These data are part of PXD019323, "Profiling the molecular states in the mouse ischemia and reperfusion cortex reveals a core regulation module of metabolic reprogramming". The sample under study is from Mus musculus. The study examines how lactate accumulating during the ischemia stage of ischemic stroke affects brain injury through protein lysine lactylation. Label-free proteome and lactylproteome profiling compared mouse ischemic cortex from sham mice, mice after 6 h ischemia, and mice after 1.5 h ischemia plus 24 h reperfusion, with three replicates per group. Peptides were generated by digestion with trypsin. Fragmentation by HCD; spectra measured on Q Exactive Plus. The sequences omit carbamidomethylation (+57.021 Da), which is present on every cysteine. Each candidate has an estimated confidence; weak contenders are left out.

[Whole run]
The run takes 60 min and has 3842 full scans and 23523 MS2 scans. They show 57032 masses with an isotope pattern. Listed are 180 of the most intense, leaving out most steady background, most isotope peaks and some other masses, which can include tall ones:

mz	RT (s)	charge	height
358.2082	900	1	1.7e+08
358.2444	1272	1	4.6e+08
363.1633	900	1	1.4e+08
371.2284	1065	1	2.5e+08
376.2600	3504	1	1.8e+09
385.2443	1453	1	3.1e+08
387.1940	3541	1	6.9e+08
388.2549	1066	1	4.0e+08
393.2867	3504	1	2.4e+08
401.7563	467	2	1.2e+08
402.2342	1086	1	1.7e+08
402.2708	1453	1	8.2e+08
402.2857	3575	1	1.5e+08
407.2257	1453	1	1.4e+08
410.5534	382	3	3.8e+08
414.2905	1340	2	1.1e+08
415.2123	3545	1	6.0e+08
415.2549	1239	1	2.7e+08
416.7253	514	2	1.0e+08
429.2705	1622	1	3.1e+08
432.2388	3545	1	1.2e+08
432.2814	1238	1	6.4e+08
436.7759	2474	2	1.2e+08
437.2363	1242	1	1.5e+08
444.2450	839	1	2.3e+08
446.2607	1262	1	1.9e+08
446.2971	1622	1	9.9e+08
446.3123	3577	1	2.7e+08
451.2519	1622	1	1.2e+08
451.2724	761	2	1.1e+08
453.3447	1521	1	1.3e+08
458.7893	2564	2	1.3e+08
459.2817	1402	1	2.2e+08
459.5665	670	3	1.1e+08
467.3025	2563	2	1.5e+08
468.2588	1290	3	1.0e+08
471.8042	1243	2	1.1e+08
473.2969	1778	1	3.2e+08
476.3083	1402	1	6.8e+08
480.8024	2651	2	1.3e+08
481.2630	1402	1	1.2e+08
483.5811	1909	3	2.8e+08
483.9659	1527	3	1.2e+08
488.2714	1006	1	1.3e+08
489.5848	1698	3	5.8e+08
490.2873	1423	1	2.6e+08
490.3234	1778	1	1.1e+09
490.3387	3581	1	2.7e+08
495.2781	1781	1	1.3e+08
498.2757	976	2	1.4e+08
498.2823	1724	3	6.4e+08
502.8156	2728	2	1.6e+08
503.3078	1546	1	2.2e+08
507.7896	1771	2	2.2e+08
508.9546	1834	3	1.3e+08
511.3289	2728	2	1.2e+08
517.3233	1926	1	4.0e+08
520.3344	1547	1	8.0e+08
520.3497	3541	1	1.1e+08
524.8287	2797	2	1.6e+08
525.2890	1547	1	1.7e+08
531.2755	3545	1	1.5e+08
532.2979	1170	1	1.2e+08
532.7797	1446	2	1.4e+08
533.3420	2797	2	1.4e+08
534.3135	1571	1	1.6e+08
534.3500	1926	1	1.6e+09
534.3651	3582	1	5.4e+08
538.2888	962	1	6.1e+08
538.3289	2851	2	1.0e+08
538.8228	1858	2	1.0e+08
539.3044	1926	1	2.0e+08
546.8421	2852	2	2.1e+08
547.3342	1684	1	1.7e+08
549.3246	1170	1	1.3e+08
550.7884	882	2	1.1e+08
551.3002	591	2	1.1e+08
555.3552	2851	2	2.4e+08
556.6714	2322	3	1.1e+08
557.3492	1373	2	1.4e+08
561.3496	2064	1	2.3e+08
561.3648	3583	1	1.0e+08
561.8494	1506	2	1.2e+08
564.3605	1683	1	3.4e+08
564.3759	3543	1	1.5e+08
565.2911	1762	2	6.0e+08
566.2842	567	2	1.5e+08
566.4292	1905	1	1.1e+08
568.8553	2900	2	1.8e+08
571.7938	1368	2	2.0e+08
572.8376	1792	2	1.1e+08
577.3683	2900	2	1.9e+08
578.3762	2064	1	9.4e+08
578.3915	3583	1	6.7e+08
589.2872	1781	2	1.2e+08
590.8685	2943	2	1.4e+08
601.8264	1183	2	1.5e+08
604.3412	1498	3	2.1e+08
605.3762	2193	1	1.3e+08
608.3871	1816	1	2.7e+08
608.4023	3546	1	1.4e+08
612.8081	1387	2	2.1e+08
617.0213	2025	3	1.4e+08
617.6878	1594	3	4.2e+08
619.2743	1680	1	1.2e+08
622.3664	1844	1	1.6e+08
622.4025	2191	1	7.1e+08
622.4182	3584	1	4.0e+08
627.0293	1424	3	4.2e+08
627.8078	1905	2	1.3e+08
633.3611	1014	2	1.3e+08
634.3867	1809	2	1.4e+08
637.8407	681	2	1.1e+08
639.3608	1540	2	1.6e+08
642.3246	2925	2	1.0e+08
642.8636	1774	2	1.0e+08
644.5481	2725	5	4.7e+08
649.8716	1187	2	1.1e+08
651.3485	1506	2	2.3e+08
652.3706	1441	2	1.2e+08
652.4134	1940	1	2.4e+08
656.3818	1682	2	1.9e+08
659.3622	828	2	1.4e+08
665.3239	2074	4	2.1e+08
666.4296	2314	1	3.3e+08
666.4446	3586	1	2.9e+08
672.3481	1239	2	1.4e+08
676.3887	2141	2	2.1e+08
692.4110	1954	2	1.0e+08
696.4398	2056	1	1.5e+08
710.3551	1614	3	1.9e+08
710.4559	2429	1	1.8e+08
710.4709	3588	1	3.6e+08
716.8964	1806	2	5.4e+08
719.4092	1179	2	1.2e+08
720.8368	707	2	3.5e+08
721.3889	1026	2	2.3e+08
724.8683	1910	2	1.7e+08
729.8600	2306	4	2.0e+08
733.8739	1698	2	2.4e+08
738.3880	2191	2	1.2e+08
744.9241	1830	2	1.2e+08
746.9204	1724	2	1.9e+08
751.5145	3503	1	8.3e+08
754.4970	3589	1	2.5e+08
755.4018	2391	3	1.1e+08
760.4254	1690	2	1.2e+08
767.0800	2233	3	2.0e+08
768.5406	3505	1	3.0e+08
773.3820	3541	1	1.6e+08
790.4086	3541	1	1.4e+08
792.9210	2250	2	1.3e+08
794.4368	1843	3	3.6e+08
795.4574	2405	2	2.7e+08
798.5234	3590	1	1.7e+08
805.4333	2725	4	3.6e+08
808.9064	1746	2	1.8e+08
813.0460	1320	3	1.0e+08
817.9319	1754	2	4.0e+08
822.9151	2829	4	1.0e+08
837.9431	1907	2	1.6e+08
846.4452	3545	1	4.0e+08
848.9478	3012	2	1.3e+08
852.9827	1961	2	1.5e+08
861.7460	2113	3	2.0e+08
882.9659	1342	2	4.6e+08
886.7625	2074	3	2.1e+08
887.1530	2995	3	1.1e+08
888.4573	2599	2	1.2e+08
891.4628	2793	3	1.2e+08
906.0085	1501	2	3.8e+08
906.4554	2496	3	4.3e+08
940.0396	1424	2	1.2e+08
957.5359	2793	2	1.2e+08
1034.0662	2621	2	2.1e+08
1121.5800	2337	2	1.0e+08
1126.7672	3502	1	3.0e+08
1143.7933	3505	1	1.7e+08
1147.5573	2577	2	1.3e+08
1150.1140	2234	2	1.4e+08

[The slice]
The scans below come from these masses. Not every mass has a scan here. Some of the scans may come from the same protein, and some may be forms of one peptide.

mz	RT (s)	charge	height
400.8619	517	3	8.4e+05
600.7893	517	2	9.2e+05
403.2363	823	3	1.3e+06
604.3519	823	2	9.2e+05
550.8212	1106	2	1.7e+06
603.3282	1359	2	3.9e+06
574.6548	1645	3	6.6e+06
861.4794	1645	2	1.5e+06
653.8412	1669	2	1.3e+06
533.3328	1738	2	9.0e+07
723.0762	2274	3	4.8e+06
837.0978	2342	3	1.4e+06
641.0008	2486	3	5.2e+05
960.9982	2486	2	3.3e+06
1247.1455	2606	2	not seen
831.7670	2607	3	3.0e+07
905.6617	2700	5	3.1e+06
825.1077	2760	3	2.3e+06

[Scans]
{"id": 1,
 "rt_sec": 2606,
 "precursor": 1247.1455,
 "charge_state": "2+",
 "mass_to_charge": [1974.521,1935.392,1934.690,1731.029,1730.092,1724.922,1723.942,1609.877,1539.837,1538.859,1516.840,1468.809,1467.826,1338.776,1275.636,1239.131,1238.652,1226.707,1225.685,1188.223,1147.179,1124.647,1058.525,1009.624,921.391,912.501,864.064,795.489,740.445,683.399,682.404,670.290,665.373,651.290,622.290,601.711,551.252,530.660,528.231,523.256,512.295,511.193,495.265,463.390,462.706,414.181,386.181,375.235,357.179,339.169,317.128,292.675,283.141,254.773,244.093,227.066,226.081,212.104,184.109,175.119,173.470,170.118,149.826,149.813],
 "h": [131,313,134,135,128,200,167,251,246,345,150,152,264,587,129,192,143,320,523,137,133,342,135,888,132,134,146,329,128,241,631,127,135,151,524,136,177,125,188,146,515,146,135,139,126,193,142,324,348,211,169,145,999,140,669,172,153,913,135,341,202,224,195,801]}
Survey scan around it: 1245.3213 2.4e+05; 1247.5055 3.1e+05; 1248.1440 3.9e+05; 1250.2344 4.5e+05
Leading candidate: QDLPNAMNAAEITDK(hib)LGLHSLR 90%
Source protein: ADP-ribosylation factor 1 (Arf1, P84078) (or a close relative)
Ion assignments: y1+ +R at 175.119; y3+ +SL at 375.235; y4+ +H at 512.295; y6+ +GL at 682.404; y7+ +L at 795.489; y8+ +K(hib) at 1009.624; y9+ +D at 1124.647; y10+ +T at 1225.685; y11+ +I at 1338.776; y12+ +E at 1467.826; y13+ +A at 1538.859; y14+ +A at 1609.877; y15+ +N at 1723.942; b2+ +QD at 244.093; b3+ +L at 357.179; y4-NH3+ at 495.265; y6-NH3+ at 665.373; b2-H2O+ at 226.081; b2-NH3+ at 227.066; b3-H2O+ at 339.169; b5-NH3+ at 551.252; b6-NH3+ at 622.290; precursor-NH3++ at 1238.652; int(PN-CO) at 184.109; int(PN) at 212.104; int(PNA) at 283.141; int(NAM) at 317.128; int(PNAM) at 414.181

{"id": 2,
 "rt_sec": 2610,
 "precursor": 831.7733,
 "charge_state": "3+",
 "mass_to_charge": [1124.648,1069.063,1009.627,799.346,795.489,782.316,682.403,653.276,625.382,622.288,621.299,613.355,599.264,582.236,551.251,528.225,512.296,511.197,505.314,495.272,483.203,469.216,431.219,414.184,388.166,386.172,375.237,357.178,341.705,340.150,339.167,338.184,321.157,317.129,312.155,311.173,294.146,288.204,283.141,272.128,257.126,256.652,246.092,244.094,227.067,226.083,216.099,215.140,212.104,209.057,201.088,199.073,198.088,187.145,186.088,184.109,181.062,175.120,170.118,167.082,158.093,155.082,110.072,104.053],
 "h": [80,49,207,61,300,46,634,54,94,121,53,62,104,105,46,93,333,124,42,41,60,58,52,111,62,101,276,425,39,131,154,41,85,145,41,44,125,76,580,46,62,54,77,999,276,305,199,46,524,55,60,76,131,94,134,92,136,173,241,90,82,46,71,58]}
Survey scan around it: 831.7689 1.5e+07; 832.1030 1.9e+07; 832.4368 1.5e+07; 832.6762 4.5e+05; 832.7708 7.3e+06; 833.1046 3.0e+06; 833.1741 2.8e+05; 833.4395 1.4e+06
Same neutral mass as scan 1, in a different charge state and at about the same time. The peaks in common include that scan's b3+, y1+, y3+, y4+, y6+, y7+, y8+ and y9+.
Leading candidate: QDLPNAMNAAEITDK(hib)LGLHSLR 90%
Source protein: ADP-ribosylation factor 1 (Arf1, P84078) (or a close relative)
Ion assignments: y1+ +R at 175.120; y2+ +L at 288.204; y3+ +S at 375.237; y4+ +H at 512.296; y4++ at 256.652; y5+ +L at 625.382; y6+ +G at 682.403; y6++ at 341.705; y7+ +L at 795.489; y8+ +K(hib) at 1009.627; y8++ at 505.314; y9+ +D at 1124.648; y10++ +T at 613.355; y19++ at 1069.063; b2+ +QD at 244.094; b3+ +L at 357.178; y1-NH3+ at 158.093; y4-NH3+ at 495.272; b2-H2O+ at 226.083; b2-NH3+ at 227.067; b3-H2O+ at 339.167; b3-NH3+ at 340.150; b5-NH3+ at 551.251; b6-H2O+ at 621.299; b6-NH3+ at 622.288; a2+ at 216.099; int(PN-CO) at 184.109; int(NA) at 186.088; int(IT-CO) at 187.145; int(AE) at 201.088; int(PN) at 212.104; int(IT) at 215.140; int(MN) at 246.092; int(NAA) at 257.126; int(PNA) at 283.141; int(NAM) at 317.129; int(LHS) at 338.184; int(NAAE) at 386.172; int(AMNA) at 388.166; int(PNAM) at 414.184; int(TDK(hib)) at 431.219; int(PNAMN) at 528.225; int(PNAMNA) at 599.264; immonium M at 104.053; immonium H at 110.072

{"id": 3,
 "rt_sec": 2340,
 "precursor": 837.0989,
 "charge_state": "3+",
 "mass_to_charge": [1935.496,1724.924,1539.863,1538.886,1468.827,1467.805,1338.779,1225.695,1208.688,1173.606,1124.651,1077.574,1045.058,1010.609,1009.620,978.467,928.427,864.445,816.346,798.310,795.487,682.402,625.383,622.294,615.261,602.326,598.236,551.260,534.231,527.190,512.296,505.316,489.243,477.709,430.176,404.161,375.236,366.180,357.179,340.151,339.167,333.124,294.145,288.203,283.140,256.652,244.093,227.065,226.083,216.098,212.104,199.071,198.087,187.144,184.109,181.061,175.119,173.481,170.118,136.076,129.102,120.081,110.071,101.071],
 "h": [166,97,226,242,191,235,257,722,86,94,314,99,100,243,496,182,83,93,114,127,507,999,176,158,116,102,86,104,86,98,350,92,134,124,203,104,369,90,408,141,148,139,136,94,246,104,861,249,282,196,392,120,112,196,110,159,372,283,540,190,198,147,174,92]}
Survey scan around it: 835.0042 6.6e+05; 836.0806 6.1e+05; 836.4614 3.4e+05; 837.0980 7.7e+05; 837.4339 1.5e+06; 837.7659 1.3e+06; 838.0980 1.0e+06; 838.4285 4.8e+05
Relative to scan 2, this peptide measures about 15.98 Da heavier. Recurring here: scan 2's y4+, y4++, y5+, y6+, y7+, y8+, y8++ and y9+.
Leading candidate: QDLPNAM(ox)NAAEITDK(hib)LGLHSLR 90%
Source protein: ADP-ribosylation factor 1 (Arf1, P84078) (or a close relative)
Ion assignments: y1+ +R at 175.119; y2+ +L at 288.203; y3+ +S at 375.236; y4+ +H at 512.296; y4++ at 256.652; y5+ +L at 625.383; y6+ +G at 682.402; y7+ +L at 795.487; y8+ +K(hib) at 1009.620; y8++ at 505.316; y9+ +D at 1124.651; y10+ +T at 1225.695; y11+ +I at 1338.779; b2+ +QD at 244.093; b3+ +L at 357.179; b2-H2O+ at 226.083; b2-NH3+ at 227.065; b3-H2O+ at 339.167; b3-NH3+ at 340.151; b10-CH4SO+ at 978.467; a1+ at 101.071; a2+ at 216.098; int(PN-CO) at 184.109; int(PN) at 212.104; int(PNA) at 283.140; int(NAM(ox)) at 333.124; int(AM(ox)NA) at 404.161; int(PNAM(ox)) at 430.176; int(PNAM(ox)NA) at 615.261; immonium H at 110.071

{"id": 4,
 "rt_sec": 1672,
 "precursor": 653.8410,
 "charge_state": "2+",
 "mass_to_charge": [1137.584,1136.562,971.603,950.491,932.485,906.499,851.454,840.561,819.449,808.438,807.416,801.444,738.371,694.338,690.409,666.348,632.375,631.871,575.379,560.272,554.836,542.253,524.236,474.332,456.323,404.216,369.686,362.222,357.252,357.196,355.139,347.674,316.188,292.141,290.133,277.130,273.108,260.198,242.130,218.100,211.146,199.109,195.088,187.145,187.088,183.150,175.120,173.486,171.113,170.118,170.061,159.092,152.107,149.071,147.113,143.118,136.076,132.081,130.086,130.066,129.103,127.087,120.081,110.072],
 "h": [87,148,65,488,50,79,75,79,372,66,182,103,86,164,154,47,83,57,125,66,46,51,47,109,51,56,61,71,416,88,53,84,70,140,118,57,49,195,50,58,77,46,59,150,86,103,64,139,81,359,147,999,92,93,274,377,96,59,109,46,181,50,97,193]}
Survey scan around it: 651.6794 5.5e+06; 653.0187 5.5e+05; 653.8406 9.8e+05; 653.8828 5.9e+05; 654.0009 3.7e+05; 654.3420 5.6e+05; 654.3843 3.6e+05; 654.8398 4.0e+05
Leading candidate: AVWMEDTK(hib)LK 90%
Source protein: Acyl-coenzyme A thioesterase 9, mitochondrial (Acot9, Q9R0X4) (or a close relative)
Ion assignments: y1+ +K at 147.113; y2+ +L at 260.198; y3+ +K(hib) at 474.332; y4+ +T at 575.379; y5+ +D at 690.409; y6+ +E at 819.449; y7+ +M at 950.491; y8+ +W at 1136.562; b2+ +AV at 171.113; b3+ +W at 357.196; y1-H2O+ at 129.103; y1-NH3+ at 130.086; y3-H2O+ at 456.323; y6-H2O+ at 801.444; y7-H2O+ at 932.485; y8-NH3++ at 560.272; a2+ at 143.118; int(TK(hib)) at 316.188; immonium W at 159.092

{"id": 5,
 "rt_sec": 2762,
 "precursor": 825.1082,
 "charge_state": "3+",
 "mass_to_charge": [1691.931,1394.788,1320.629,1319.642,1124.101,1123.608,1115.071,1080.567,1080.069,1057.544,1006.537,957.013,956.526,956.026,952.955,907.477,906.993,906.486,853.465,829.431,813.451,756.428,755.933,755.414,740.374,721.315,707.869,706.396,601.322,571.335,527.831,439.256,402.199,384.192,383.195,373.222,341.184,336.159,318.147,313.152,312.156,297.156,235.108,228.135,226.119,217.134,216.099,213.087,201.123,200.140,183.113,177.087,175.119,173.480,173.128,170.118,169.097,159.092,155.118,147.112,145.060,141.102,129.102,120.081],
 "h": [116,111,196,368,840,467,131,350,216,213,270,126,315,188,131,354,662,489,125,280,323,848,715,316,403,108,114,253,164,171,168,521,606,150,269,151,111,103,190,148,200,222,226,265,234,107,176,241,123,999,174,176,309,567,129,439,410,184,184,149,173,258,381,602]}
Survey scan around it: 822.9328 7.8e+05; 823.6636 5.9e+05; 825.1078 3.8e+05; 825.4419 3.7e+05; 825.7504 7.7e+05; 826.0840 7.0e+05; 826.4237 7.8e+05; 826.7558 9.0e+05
Leading candidate: NISFTVWDVGGQDK(hib)IRPLWR 80%
Source protein: ADP-ribosylation factor 1 (Arf1, P84078) (or a close relative), if the peptide is right
Ion assignments: y1+ +R at 175.119; y4+ +PLW at 571.335; y7++ +K(hib)IR at 527.831; y11++ at 706.396; y12++ +V at 755.933; y13++ +D at 813.451; y14++ +W at 906.486; y15++ +V at 956.026; y16++ +T at 1006.537; y17++ +F at 1080.069; y18++ +S at 1123.608; b2+ +NI at 228.135; y18-NH3++ at 1115.071; b3-H2O+ at 297.156; a2+ at 200.140; int(SFT-H2O) at 318.147; int(SFT) at 336.159; immonium F at 120.081; immonium W at 159.092; y14++ 13C at 906.993; y15++ 13C at 956.526; y17++ 13C at 1080.567; y18++ 13C at 1124.101

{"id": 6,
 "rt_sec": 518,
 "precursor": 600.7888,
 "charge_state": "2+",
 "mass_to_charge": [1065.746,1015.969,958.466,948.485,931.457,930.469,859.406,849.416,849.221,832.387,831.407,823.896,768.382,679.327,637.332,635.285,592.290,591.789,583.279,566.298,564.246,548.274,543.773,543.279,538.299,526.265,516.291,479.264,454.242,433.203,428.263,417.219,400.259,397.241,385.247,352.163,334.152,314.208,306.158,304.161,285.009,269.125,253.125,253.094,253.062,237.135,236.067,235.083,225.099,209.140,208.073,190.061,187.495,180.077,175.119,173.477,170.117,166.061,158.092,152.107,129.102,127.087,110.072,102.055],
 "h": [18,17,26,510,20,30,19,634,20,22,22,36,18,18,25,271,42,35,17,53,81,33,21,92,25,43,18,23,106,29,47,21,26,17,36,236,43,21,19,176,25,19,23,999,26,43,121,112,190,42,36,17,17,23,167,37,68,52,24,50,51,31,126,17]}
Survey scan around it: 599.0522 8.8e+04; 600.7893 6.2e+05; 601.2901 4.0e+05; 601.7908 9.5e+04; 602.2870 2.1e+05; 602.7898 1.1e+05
Leading candidate: DHVK(hib)AMEER 90%
Source protein: Acyl-coenzyme A thioesterase 9, mitochondrial (Acot9, Q9R0X4)
Ion assignments: y1+ +R at 175.119; y2+ +E at 304.161; y3+ +E at 433.203; y4+ +M at 564.246; y5+ +A at 635.285; y6+ +K(hib) at 849.416; y7+ +V at 948.485; y8++ +H at 543.279; b2+ +DH at 253.094; b3+ +V at 352.163; b4+ +K(hib) at 566.298; b5+ +A at 637.332; y1-NH3+ at 158.092; y6-H2O+ at 831.407; y6-NH3+ at 832.387; y7-H2O+ at 930.469; y7-NH3+ at 931.457; b2-H2O+ at 235.083; b3-H2O+ at 334.152; a2+ at 225.099; a4+ at 538.299; precursor-H2O++ at 591.789; int(HV-CO) at 209.140; int(HV) at 237.135; int(VK(hib)) at 314.208; int(VK(hib)A) at 385.247; int(K(hib)AM) at 417.219; immonium E at 102.055; immonium H at 110.072; precursor-H2O++ 13C at 592.290

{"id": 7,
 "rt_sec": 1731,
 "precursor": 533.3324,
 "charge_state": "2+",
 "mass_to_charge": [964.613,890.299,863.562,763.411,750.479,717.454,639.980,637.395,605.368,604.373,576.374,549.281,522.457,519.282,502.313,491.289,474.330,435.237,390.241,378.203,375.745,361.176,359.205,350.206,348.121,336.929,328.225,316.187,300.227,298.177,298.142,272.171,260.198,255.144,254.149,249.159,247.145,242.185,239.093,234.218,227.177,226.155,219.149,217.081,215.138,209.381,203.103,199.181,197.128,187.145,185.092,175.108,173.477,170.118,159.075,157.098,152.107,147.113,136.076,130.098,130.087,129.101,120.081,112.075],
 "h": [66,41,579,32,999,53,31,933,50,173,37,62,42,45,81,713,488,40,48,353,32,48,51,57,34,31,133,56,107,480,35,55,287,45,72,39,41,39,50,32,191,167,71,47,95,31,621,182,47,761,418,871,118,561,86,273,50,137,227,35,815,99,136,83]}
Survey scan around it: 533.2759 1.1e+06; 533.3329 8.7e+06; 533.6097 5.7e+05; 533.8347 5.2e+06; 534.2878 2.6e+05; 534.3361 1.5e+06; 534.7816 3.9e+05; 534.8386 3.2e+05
Leading candidate: TTILYK(hib)LK 90%
Source protein: ADP-ribosylation factor 1 (Arf1, P84078) (or a close relative)
Ion assignments: y1+ +K at 147.113; y2+ +L at 260.198; y3+ +K(hib) at 474.330; y4+ +Y at 637.395; y5+ +L at 750.479; y5++ at 375.745; y6+ +I at 863.562; y7+ +T at 964.613; b2+ +TT at 203.103; b3+ +I at 316.187; y1-H2O+ at 129.101; y1-NH3+ at 130.087; y2-H2O+ at 242.185; b2-H2O+ at 185.092; b3-H2O+ at 298.177; a2+ at 175.108; int(TI-CO) at 187.145; int(TI-H2O) at 197.128; int(IL-CO) at 199.181; int(TI) at 215.138; int(IL) at 227.177; int(K(hib)L-CO) at 300.227; int(K(hib)L) at 328.225; int(YK(hib)-CO) at 350.206; int(YK(hib)) at 378.203; int(ILY) at 390.241; int(LYK(hib)) at 491.289; int(ILYK(hib)) at 604.373; immonium Y at 136.076

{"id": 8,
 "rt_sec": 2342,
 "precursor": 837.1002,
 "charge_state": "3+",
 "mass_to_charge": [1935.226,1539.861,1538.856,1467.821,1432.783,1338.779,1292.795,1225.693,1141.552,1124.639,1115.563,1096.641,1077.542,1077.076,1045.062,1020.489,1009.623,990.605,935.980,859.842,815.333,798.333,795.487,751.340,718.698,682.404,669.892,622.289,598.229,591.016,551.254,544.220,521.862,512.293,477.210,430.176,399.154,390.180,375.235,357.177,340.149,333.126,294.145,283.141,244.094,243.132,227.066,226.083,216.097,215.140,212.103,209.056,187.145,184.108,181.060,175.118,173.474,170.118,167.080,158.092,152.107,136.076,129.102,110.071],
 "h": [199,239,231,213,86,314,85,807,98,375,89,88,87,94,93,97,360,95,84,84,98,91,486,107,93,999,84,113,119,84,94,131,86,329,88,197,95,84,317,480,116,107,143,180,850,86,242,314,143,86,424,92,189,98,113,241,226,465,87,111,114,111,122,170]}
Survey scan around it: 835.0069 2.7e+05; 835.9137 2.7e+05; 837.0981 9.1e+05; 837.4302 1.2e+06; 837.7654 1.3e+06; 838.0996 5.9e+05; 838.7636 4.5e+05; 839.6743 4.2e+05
Same precursor as scan 3 and at about the same time. The peaks in common include scan 3's y3+, y4+, y6+, y7+, y8+, y9+, y10+ and y11+.
Leading candidate: QDLPNAM(ox)NAAEITDK(hib)LGLHSLR 90%
Source protein: ADP-ribosylation factor 1 (Arf1, P84078) (or a close relative)
Ion assignments: y1+ +R at 175.118; y3+ +SL at 375.235; y4+ +H at 512.293; y6+ +GL at 682.404; y7+ +L at 795.487; y8+ +K(hib) at 1009.623; y9+ +D at 1124.639; y10+ +T at 1225.693; y11+ +I at 1338.779; y11++ at 669.892; y12+ +E at 1467.821; y13+ +A at 1538.856; y16++ +M(ox)NA at 935.980; b2+ +QD at 244.094; b3+ +L at 357.177; y1-NH3+ at 158.092; b2-H2O+ at 226.083; b2-NH3+ at 227.066; b3-NH3+ at 340.149; b5-NH3+ at 551.254; b6-NH3+ at 622.289; a2+ at 216.097; int(PN-CO) at 184.108; int(IT-CO) at 187.145; int(PN) at 212.103; int(IT) at 215.140; int(PNA) at 283.141; int(NAM(ox)) at 333.126; int(PNAM(ox)) at 430.176; int(PNAM(ox)N) at 544.220; immonium H at 110.071; y13+ 13C at 1539.861

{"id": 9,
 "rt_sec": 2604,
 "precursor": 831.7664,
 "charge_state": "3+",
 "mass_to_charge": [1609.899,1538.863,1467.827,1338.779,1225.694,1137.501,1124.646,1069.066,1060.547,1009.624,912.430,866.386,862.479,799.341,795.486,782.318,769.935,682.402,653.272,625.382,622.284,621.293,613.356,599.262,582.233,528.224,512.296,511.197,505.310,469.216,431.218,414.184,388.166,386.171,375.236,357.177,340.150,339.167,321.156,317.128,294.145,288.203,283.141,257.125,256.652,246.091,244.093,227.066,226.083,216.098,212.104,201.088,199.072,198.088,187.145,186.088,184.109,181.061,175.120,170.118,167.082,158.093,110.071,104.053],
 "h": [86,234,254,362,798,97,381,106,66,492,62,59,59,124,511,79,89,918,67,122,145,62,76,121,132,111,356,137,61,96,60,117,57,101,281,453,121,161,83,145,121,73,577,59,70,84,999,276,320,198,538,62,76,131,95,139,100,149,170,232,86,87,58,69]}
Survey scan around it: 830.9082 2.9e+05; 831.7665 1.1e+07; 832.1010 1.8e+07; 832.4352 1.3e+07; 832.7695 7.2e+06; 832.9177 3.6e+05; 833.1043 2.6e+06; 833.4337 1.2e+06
The same neutral mass as scan 1, in a different charge state and at about the same time. The peaks in common include that scan's y7+, y8+, y9+, y10+, y11+, y12+, y13+ and y14+.
Leading candidate: QDLPNAMNAAEITDK(hib)LGLHSLR 90%
Source protein: ADP-ribosylation factor 1 (Arf1, P84078) (or a close relative)
Ion assignments: y1+ +R at 175.120; y2+ +L at 288.203; y3+ +S at 375.236; y4+ +H at 512.296; y4++ at 256.652; y5+ +L at 625.382; y6+ +G at 682.402; y7+ +L at 795.486; y8+ +K(hib) at 1009.624; y8++ at 505.310; y9+ +D at 1124.646; y10+ +T at 1225.694; y10++ at 613.356; y11+ +I at 1338.779; y12+ +E at 1467.827; y13+ +A at 1538.863; y13++ at 769.935; y14+ +A at 1609.899; y15++ +N at 862.479; y19++ at 1069.066; b2+ +QD at 244.093; b3+ +L at 357.177; y1-NH3+ at 158.093; y19-NH3++ at 1060.547; b2-H2O+ at 226.083; b2-NH3+ at 227.066; b3-H2O+ at 339.167; b3-NH3+ at 340.150; b6-NH3+ at 622.284; b8-H2O+ at 866.386; b11-H2O+ at 1137.501; a2+ at 216.098; int(PN-CO) at 184.109; int(NA) at 186.088; int(AE) at 201.088; int(PN) at 212.104; int(MN) at 246.091; int(NAA) at 257.125; int(PNA) at 283.141; int(NAM) at 317.128; int(NAAE) at 386.171; int(AMNA) at 388.166; int(PNAM) at 414.184; int(TDK(hib)) at 431.218; int(PNAMN) at 528.224; int(PNAMNA) at 599.262; immonium M at 104.053; immonium H at 110.071

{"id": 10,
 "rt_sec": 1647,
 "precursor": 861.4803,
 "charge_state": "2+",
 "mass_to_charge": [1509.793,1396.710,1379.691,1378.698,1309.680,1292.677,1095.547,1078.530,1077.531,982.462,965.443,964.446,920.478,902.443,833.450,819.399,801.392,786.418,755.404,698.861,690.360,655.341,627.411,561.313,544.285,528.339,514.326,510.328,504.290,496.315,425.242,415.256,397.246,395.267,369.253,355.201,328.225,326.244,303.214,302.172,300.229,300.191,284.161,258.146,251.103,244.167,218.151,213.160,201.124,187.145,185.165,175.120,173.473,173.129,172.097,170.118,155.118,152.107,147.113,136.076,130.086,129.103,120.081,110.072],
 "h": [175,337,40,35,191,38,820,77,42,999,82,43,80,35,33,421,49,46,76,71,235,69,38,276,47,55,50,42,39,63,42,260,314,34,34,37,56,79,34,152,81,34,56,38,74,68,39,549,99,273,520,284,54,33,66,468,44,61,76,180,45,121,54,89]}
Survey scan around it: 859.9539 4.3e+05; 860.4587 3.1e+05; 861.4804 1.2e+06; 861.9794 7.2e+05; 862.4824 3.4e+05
Leading candidate: LVLSK(hib)LYEEGSNKR 90%
Source protein: Proteasome subunit alpha type-3 (Psma3, O70435)
Ion assignments: y1+ +R at 175.120; y2+ +K at 303.214; y4+ +SN at 504.290; y5+ +G at 561.313; y6+ +E at 690.360; y7+ +E at 819.399; y8+ +Y at 982.462; y9+ +L at 1095.547; y10+ +K(hib) at 1309.680; y10++ at 655.341; y11+ +S at 1396.710; y11++ at 698.861; y12+ +L at 1509.793; y12++ at 755.404; b2+ +LV at 213.160; b3+ +L at 326.244; b5+ +SK(hib) at 627.411; y5-NH3+ at 544.285; y7-H2O+ at 801.392; y8-H2O+ at 964.446; y8-NH3+ at 965.443; y9-H2O+ at 1077.531; y9-NH3+ at 1078.530; y11-H2O+ at 1378.698; y11-NH3+ at 1379.691; b4-H2O+ at 395.267; a2+ at 185.165; int(LS-CO) at 173.129; int(LS) at 201.124; int(SK(hib)-H2O) at 284.161; int(VLS) at 300.191; int(K(hib)L-CO) at 300.229; int(SK(hib)) at 302.172; int(K(hib)L) at 328.225; int(LSK(hib)-H2O) at 397.246; int(LSK(hib)) at 415.256; int(VLSK(hib)) at 514.326; int(LSK(hib)L) at 528.339; immonium Y at 136.076

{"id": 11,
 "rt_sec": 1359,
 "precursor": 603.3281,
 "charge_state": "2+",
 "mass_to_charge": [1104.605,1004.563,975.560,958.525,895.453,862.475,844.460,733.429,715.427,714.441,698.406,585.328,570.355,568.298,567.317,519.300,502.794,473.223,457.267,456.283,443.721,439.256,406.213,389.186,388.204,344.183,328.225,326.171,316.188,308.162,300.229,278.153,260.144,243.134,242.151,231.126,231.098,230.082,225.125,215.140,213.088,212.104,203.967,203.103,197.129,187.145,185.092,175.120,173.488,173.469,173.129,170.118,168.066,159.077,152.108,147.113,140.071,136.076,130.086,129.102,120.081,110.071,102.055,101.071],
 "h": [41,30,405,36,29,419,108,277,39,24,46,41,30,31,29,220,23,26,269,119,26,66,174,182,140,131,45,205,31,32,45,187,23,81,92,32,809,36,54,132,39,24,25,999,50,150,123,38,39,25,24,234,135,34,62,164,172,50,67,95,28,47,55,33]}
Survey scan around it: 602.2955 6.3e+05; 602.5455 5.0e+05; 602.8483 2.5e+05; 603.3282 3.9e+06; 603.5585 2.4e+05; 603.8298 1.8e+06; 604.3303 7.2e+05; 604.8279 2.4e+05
Leading candidate: TEIEK(hib)LQMK 90%
Source protein: Proteasome subunit alpha type-3 (Psma3, O70435)
Ion assignments: y1+ +K at 147.113; y2+ +M at 278.153; y3+ +Q at 406.213; y4+ +L at 519.300; y5+ +K(hib) at 733.429; y6+ +E at 862.475; y7+ +I at 975.560; y8+ +E at 1104.605; b2+ +TE at 231.098; b3+ +I at 344.183; b4+ +E at 473.223; y1-H2O+ at 129.102; y1-NH3+ at 130.086; y2-H2O+ at 260.144; y3-H2O+ at 388.204; y3-NH3+ at 389.186; y6-H2O+ at 844.460; y7-NH3+ at 958.525; b2-H2O+ at 213.088; b3-H2O+ at 326.171; a2+ at 203.103; a3+ at 316.188; int(EI-CO) at 215.140; int(EI-H2O) at 225.125; int(LQ) at 242.151; int(EI) at 243.134; int(K(hib)L-CO) at 300.229; int(K(hib)L) at 328.225; int(IEK(hib)-H2O) at 439.256; int(K(hib)LQ) at 456.283; int(IEK(hib)) at 457.267; int(IEK(hib)L) at 570.355; int(EK(hib)LQ) at 585.328; immonium Q at 101.071; immonium E at 102.055

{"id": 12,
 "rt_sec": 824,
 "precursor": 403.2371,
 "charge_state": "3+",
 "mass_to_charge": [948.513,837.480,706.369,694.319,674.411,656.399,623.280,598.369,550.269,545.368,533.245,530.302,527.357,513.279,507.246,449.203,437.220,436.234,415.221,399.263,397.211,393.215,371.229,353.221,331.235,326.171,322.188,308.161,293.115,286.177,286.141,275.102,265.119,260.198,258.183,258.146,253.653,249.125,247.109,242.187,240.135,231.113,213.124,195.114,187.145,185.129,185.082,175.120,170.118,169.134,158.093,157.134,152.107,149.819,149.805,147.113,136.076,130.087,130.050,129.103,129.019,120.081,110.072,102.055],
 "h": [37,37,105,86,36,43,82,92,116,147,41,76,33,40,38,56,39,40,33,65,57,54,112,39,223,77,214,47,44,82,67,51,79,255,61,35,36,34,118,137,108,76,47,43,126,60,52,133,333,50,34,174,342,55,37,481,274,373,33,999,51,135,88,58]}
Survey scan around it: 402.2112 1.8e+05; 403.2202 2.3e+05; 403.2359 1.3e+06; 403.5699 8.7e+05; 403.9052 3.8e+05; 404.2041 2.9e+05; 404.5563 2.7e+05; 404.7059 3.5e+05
Leading candidate: LKEYEK(hib)ALK 90%
Source protein: Mitochondrial fission 1 protein (Fis1, Q9CQ92)
Ion assignments: y1+ +K at 147.113; y2+ +L at 260.198; y3+ +A at 331.235; y4+ +K(hib) at 545.368; y5+ +E at 674.411; y6+ +Y at 837.480; b2+ +LK at 242.187; b3+ +E at 371.229; b7+ at 948.513; y1-H2O+ at 129.103; y1-NH3+ at 130.087; y4-H2O+ at 527.357; y5-H2O+ at 656.399; b3-H2O+ at 353.221; int(EK(hib)A-H2O) at 397.211; int(K(hib)AL) at 399.263; int(EK(hib)A) at 415.221; int(YEK(hib)) at 507.246; immonium E at 102.055; immonium Y at 136.076

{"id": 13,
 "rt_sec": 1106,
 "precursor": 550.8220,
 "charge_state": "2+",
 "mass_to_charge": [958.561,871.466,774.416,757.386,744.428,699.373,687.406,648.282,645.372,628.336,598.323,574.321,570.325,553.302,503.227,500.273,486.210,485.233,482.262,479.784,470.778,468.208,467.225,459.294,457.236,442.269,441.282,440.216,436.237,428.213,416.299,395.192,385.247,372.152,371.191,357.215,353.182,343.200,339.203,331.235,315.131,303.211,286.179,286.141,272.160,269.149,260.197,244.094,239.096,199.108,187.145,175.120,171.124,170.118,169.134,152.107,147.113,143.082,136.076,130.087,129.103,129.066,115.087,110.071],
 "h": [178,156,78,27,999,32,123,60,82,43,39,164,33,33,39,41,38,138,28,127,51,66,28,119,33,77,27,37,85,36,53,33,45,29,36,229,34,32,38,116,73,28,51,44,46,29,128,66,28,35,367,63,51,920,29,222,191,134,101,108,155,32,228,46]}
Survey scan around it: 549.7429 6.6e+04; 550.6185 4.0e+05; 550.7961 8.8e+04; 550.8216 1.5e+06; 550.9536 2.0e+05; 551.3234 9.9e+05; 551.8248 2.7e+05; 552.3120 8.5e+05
Leading candidate: AAK(hib)GLDQALK 90%
Source protein: Zinc finger C2HC domain-containing protein 1A (Zc2hc1a, Q8BJH1)
Ion assignments: y1+ +K at 147.113; y2+ +L at 260.197; y3+ +A at 331.235; y4+ +Q at 459.294; y5+ +D at 574.321; y6+ +L at 687.406; y7+ +G at 744.428; y8+ +K(hib) at 958.561; y8++ at 479.784; b2+ +AA at 143.082; b3+ +K(hib) at 357.215; y1-H2O+ at 129.103; y1-NH3+ at 130.087; y4-H2O+ at 441.282; y4-NH3+ at 442.269; y8-H2O++ at 470.778; b3-H2O+ at 339.203; a2+ at 115.087; int(DQ) at 244.094; int(K(hib)G) at 272.160; int(GLD) at 286.141; int(AK(hib)) at 286.179; int(DQA) at 315.131; int(AK(hib)G) at 343.200; int(K(hib)GL) at 385.247; int(LDQA) at 428.213; int(K(hib)GLD) at 500.273

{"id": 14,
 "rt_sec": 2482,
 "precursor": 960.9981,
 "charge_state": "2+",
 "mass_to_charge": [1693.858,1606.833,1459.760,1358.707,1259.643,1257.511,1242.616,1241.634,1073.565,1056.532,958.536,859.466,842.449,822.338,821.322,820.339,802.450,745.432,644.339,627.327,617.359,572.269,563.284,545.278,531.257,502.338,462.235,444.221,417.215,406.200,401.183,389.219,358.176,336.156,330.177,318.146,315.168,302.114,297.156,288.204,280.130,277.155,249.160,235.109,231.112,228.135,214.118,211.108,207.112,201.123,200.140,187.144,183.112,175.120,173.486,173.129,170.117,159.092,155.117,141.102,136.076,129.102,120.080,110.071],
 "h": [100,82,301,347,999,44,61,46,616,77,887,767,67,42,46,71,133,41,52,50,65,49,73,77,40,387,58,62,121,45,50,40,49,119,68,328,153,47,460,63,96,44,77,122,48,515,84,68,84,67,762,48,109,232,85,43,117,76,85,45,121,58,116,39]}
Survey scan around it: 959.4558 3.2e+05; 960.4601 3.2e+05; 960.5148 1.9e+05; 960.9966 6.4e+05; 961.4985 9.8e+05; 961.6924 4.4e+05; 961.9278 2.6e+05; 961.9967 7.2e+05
Leading candidate: NISFTVWDVGGQDK(hib)IR 90%
Source protein: ADP-ribosylation factor 1 (Arf1, P84078) (or a close relative)
Ion assignments: y1+ +R at 175.120; y2+ +I at 288.204; y3+ +K(hib) at 502.338; y4+ +D at 617.359; y5+ +Q at 745.432; y6+ +G at 802.450; y7+ +G at 859.466; y8+ +V at 958.536; y9+ +D at 1073.565; y10+ +W at 1259.643; y11+ +V at 1358.707; y12+ +T at 1459.760; y13+ +F at 1606.833; y14+ +S at 1693.858; b2+ +NI at 228.135; b3+ +S at 315.168; b4+ +F at 462.235; b5+ +T at 563.284; y7-NH3+ at 842.449; y9-NH3+ at 1056.532; y10-H2O+ at 1241.634; y10-NH3+ at 1242.616; b2-NH3+ at 211.108; b3-H2O+ at 297.156; b4-H2O+ at 444.221; b5-H2O+ at 545.278; b6-H2O+ at 644.339; a2+ at 200.140; int(IS-CO) at 173.129; int(IS-H2O) at 183.112; int(IS) at 201.123; int(SF-CO) at 207.112; int(VGG) at 214.118; int(SF) at 235.109; int(WD) at 302.114; int(SFT-H2O) at 318.146; int(SFT) at 336.156; int(VWD) at 401.183; immonium F at 120.080; immonium W at 159.092

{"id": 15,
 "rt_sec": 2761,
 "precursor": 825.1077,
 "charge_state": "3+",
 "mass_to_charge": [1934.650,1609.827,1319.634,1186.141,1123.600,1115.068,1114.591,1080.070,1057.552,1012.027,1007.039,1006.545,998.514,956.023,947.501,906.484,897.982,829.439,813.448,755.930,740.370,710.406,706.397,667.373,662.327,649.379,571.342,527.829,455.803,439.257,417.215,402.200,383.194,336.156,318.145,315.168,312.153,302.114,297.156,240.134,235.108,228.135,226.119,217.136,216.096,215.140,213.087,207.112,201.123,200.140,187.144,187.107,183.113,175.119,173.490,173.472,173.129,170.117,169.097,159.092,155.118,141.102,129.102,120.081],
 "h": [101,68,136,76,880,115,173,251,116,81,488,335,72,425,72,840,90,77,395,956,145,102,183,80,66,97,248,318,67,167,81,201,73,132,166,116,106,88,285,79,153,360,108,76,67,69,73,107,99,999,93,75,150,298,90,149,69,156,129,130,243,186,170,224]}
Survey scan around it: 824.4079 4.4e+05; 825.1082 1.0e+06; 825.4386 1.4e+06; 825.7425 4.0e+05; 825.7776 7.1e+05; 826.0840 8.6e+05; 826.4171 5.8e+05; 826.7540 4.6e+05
Against scan 14, this peptide measures about 552.32 Da heavier. Shared peaks include scan 14's b2+, b3+ and y1+.
Leading candidate: NISFTVWDVGGQDK(hib)IRPLWR 85%
Source protein: ADP-ribosylation factor 1 (Arf1, P84078) (or a close relative)
Ion assignments: y1+ +R at 175.119; y4+ +PLW at 571.342; y7++ +K(hib)IR at 527.829; y9++ +QD at 649.379; y11++ +GG at 706.397; y12++ +V at 755.930; y13++ +D at 813.448; y14++ +W at 906.484; y15++ +V at 956.023; y16++ +T at 1006.545; y17++ +F at 1080.070; y18++ +S at 1123.600; b2+ +NI at 228.135; b3+ +S at 315.168; y5-NH3+ at 710.406; y14-NH3++ at 897.982; y15-NH3++ at 947.501; y18-H2O++ at 1114.591; y18-NH3++ at 1115.068; b3-H2O+ at 297.156; a2+ at 200.140; int(IS-CO) at 173.129; int(IS-H2O) at 183.113; int(IS) at 201.123; int(SF-CO) at 207.112; int(SF) at 235.108; int(WD) at 302.114; int(SFT-H2O) at 318.145; int(SFT) at 336.156; immonium F at 120.081; immonium W at 159.092; y16++ 13C at 1007.039

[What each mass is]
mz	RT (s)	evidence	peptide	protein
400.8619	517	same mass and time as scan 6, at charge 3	DHVK(hib)AMEER	Acot9
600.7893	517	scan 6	DHVK(hib)AMEER	Acot9
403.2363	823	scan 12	LKEYEK(hib)ALK	Fis1
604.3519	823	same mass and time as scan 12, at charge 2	LKEYEK(hib)ALK	Fis1
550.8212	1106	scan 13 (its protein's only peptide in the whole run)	AAK(hib)GLDQALK	Zc2hc1a (rests on one peptide)
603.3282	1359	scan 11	TEIEK(hib)LQMK	Psma3
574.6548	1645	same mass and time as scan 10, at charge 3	LVLSK(hib)LYEEGSNKR	Psma3
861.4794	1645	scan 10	LVLSK(hib)LYEEGSNKR	Psma3
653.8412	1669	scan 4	AVWMEDTK(hib)LK	Acot9 (or a close relative)
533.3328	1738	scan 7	TTILYK(hib)LK	Arf1 (or a close relative)
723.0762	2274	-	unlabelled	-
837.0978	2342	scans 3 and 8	QDLPNAM(ox)NAAEITDK(hib)LGLHSLR	Arf1 (or a close relative)
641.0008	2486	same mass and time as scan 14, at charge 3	NISFTVWDVGGQDK(hib)IR	Arf1 (or a close relative)
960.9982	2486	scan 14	NISFTVWDVGGQDK(hib)IR	Arf1 (or a close relative)
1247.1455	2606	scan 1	QDLPNAMNAAEITDK(hib)LGLHSLR	Arf1 (or a close relative)
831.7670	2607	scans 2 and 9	QDLPNAMNAAEITDK(hib)LGLHSLR	Arf1 (or a close relative)
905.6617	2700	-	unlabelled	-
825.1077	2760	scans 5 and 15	NISFTVWDVGGQDK(hib)IRPLWR	Arf1 (or a close relative)

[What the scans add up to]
- Scans 1, 2, 3, 7, 8, 9, 14 and 15: 4 peptides of ADP-ribosylation factor 1 (Arf1, P84078). These scans cover residues 31-38, 60-79 and 128-149 of its 181 residues. Each could also come from a close relative. Scan 5 may belong here too.
- Scans 4 and 6: 2 peptides of Acyl-coenzyme A thioesterase 9, mitochondrial (Acot9, Q9R0X4). These scans cover residues 55-63 and 285-294 of its 439 residues. 1 of the peptides could also come from a close relative.
- Scans 10 and 11: 2 peptides of Proteasome subunit alpha type-3 (Psma3, O70435). These scans cover residues 53-66 and 175-183 of its 255 residues.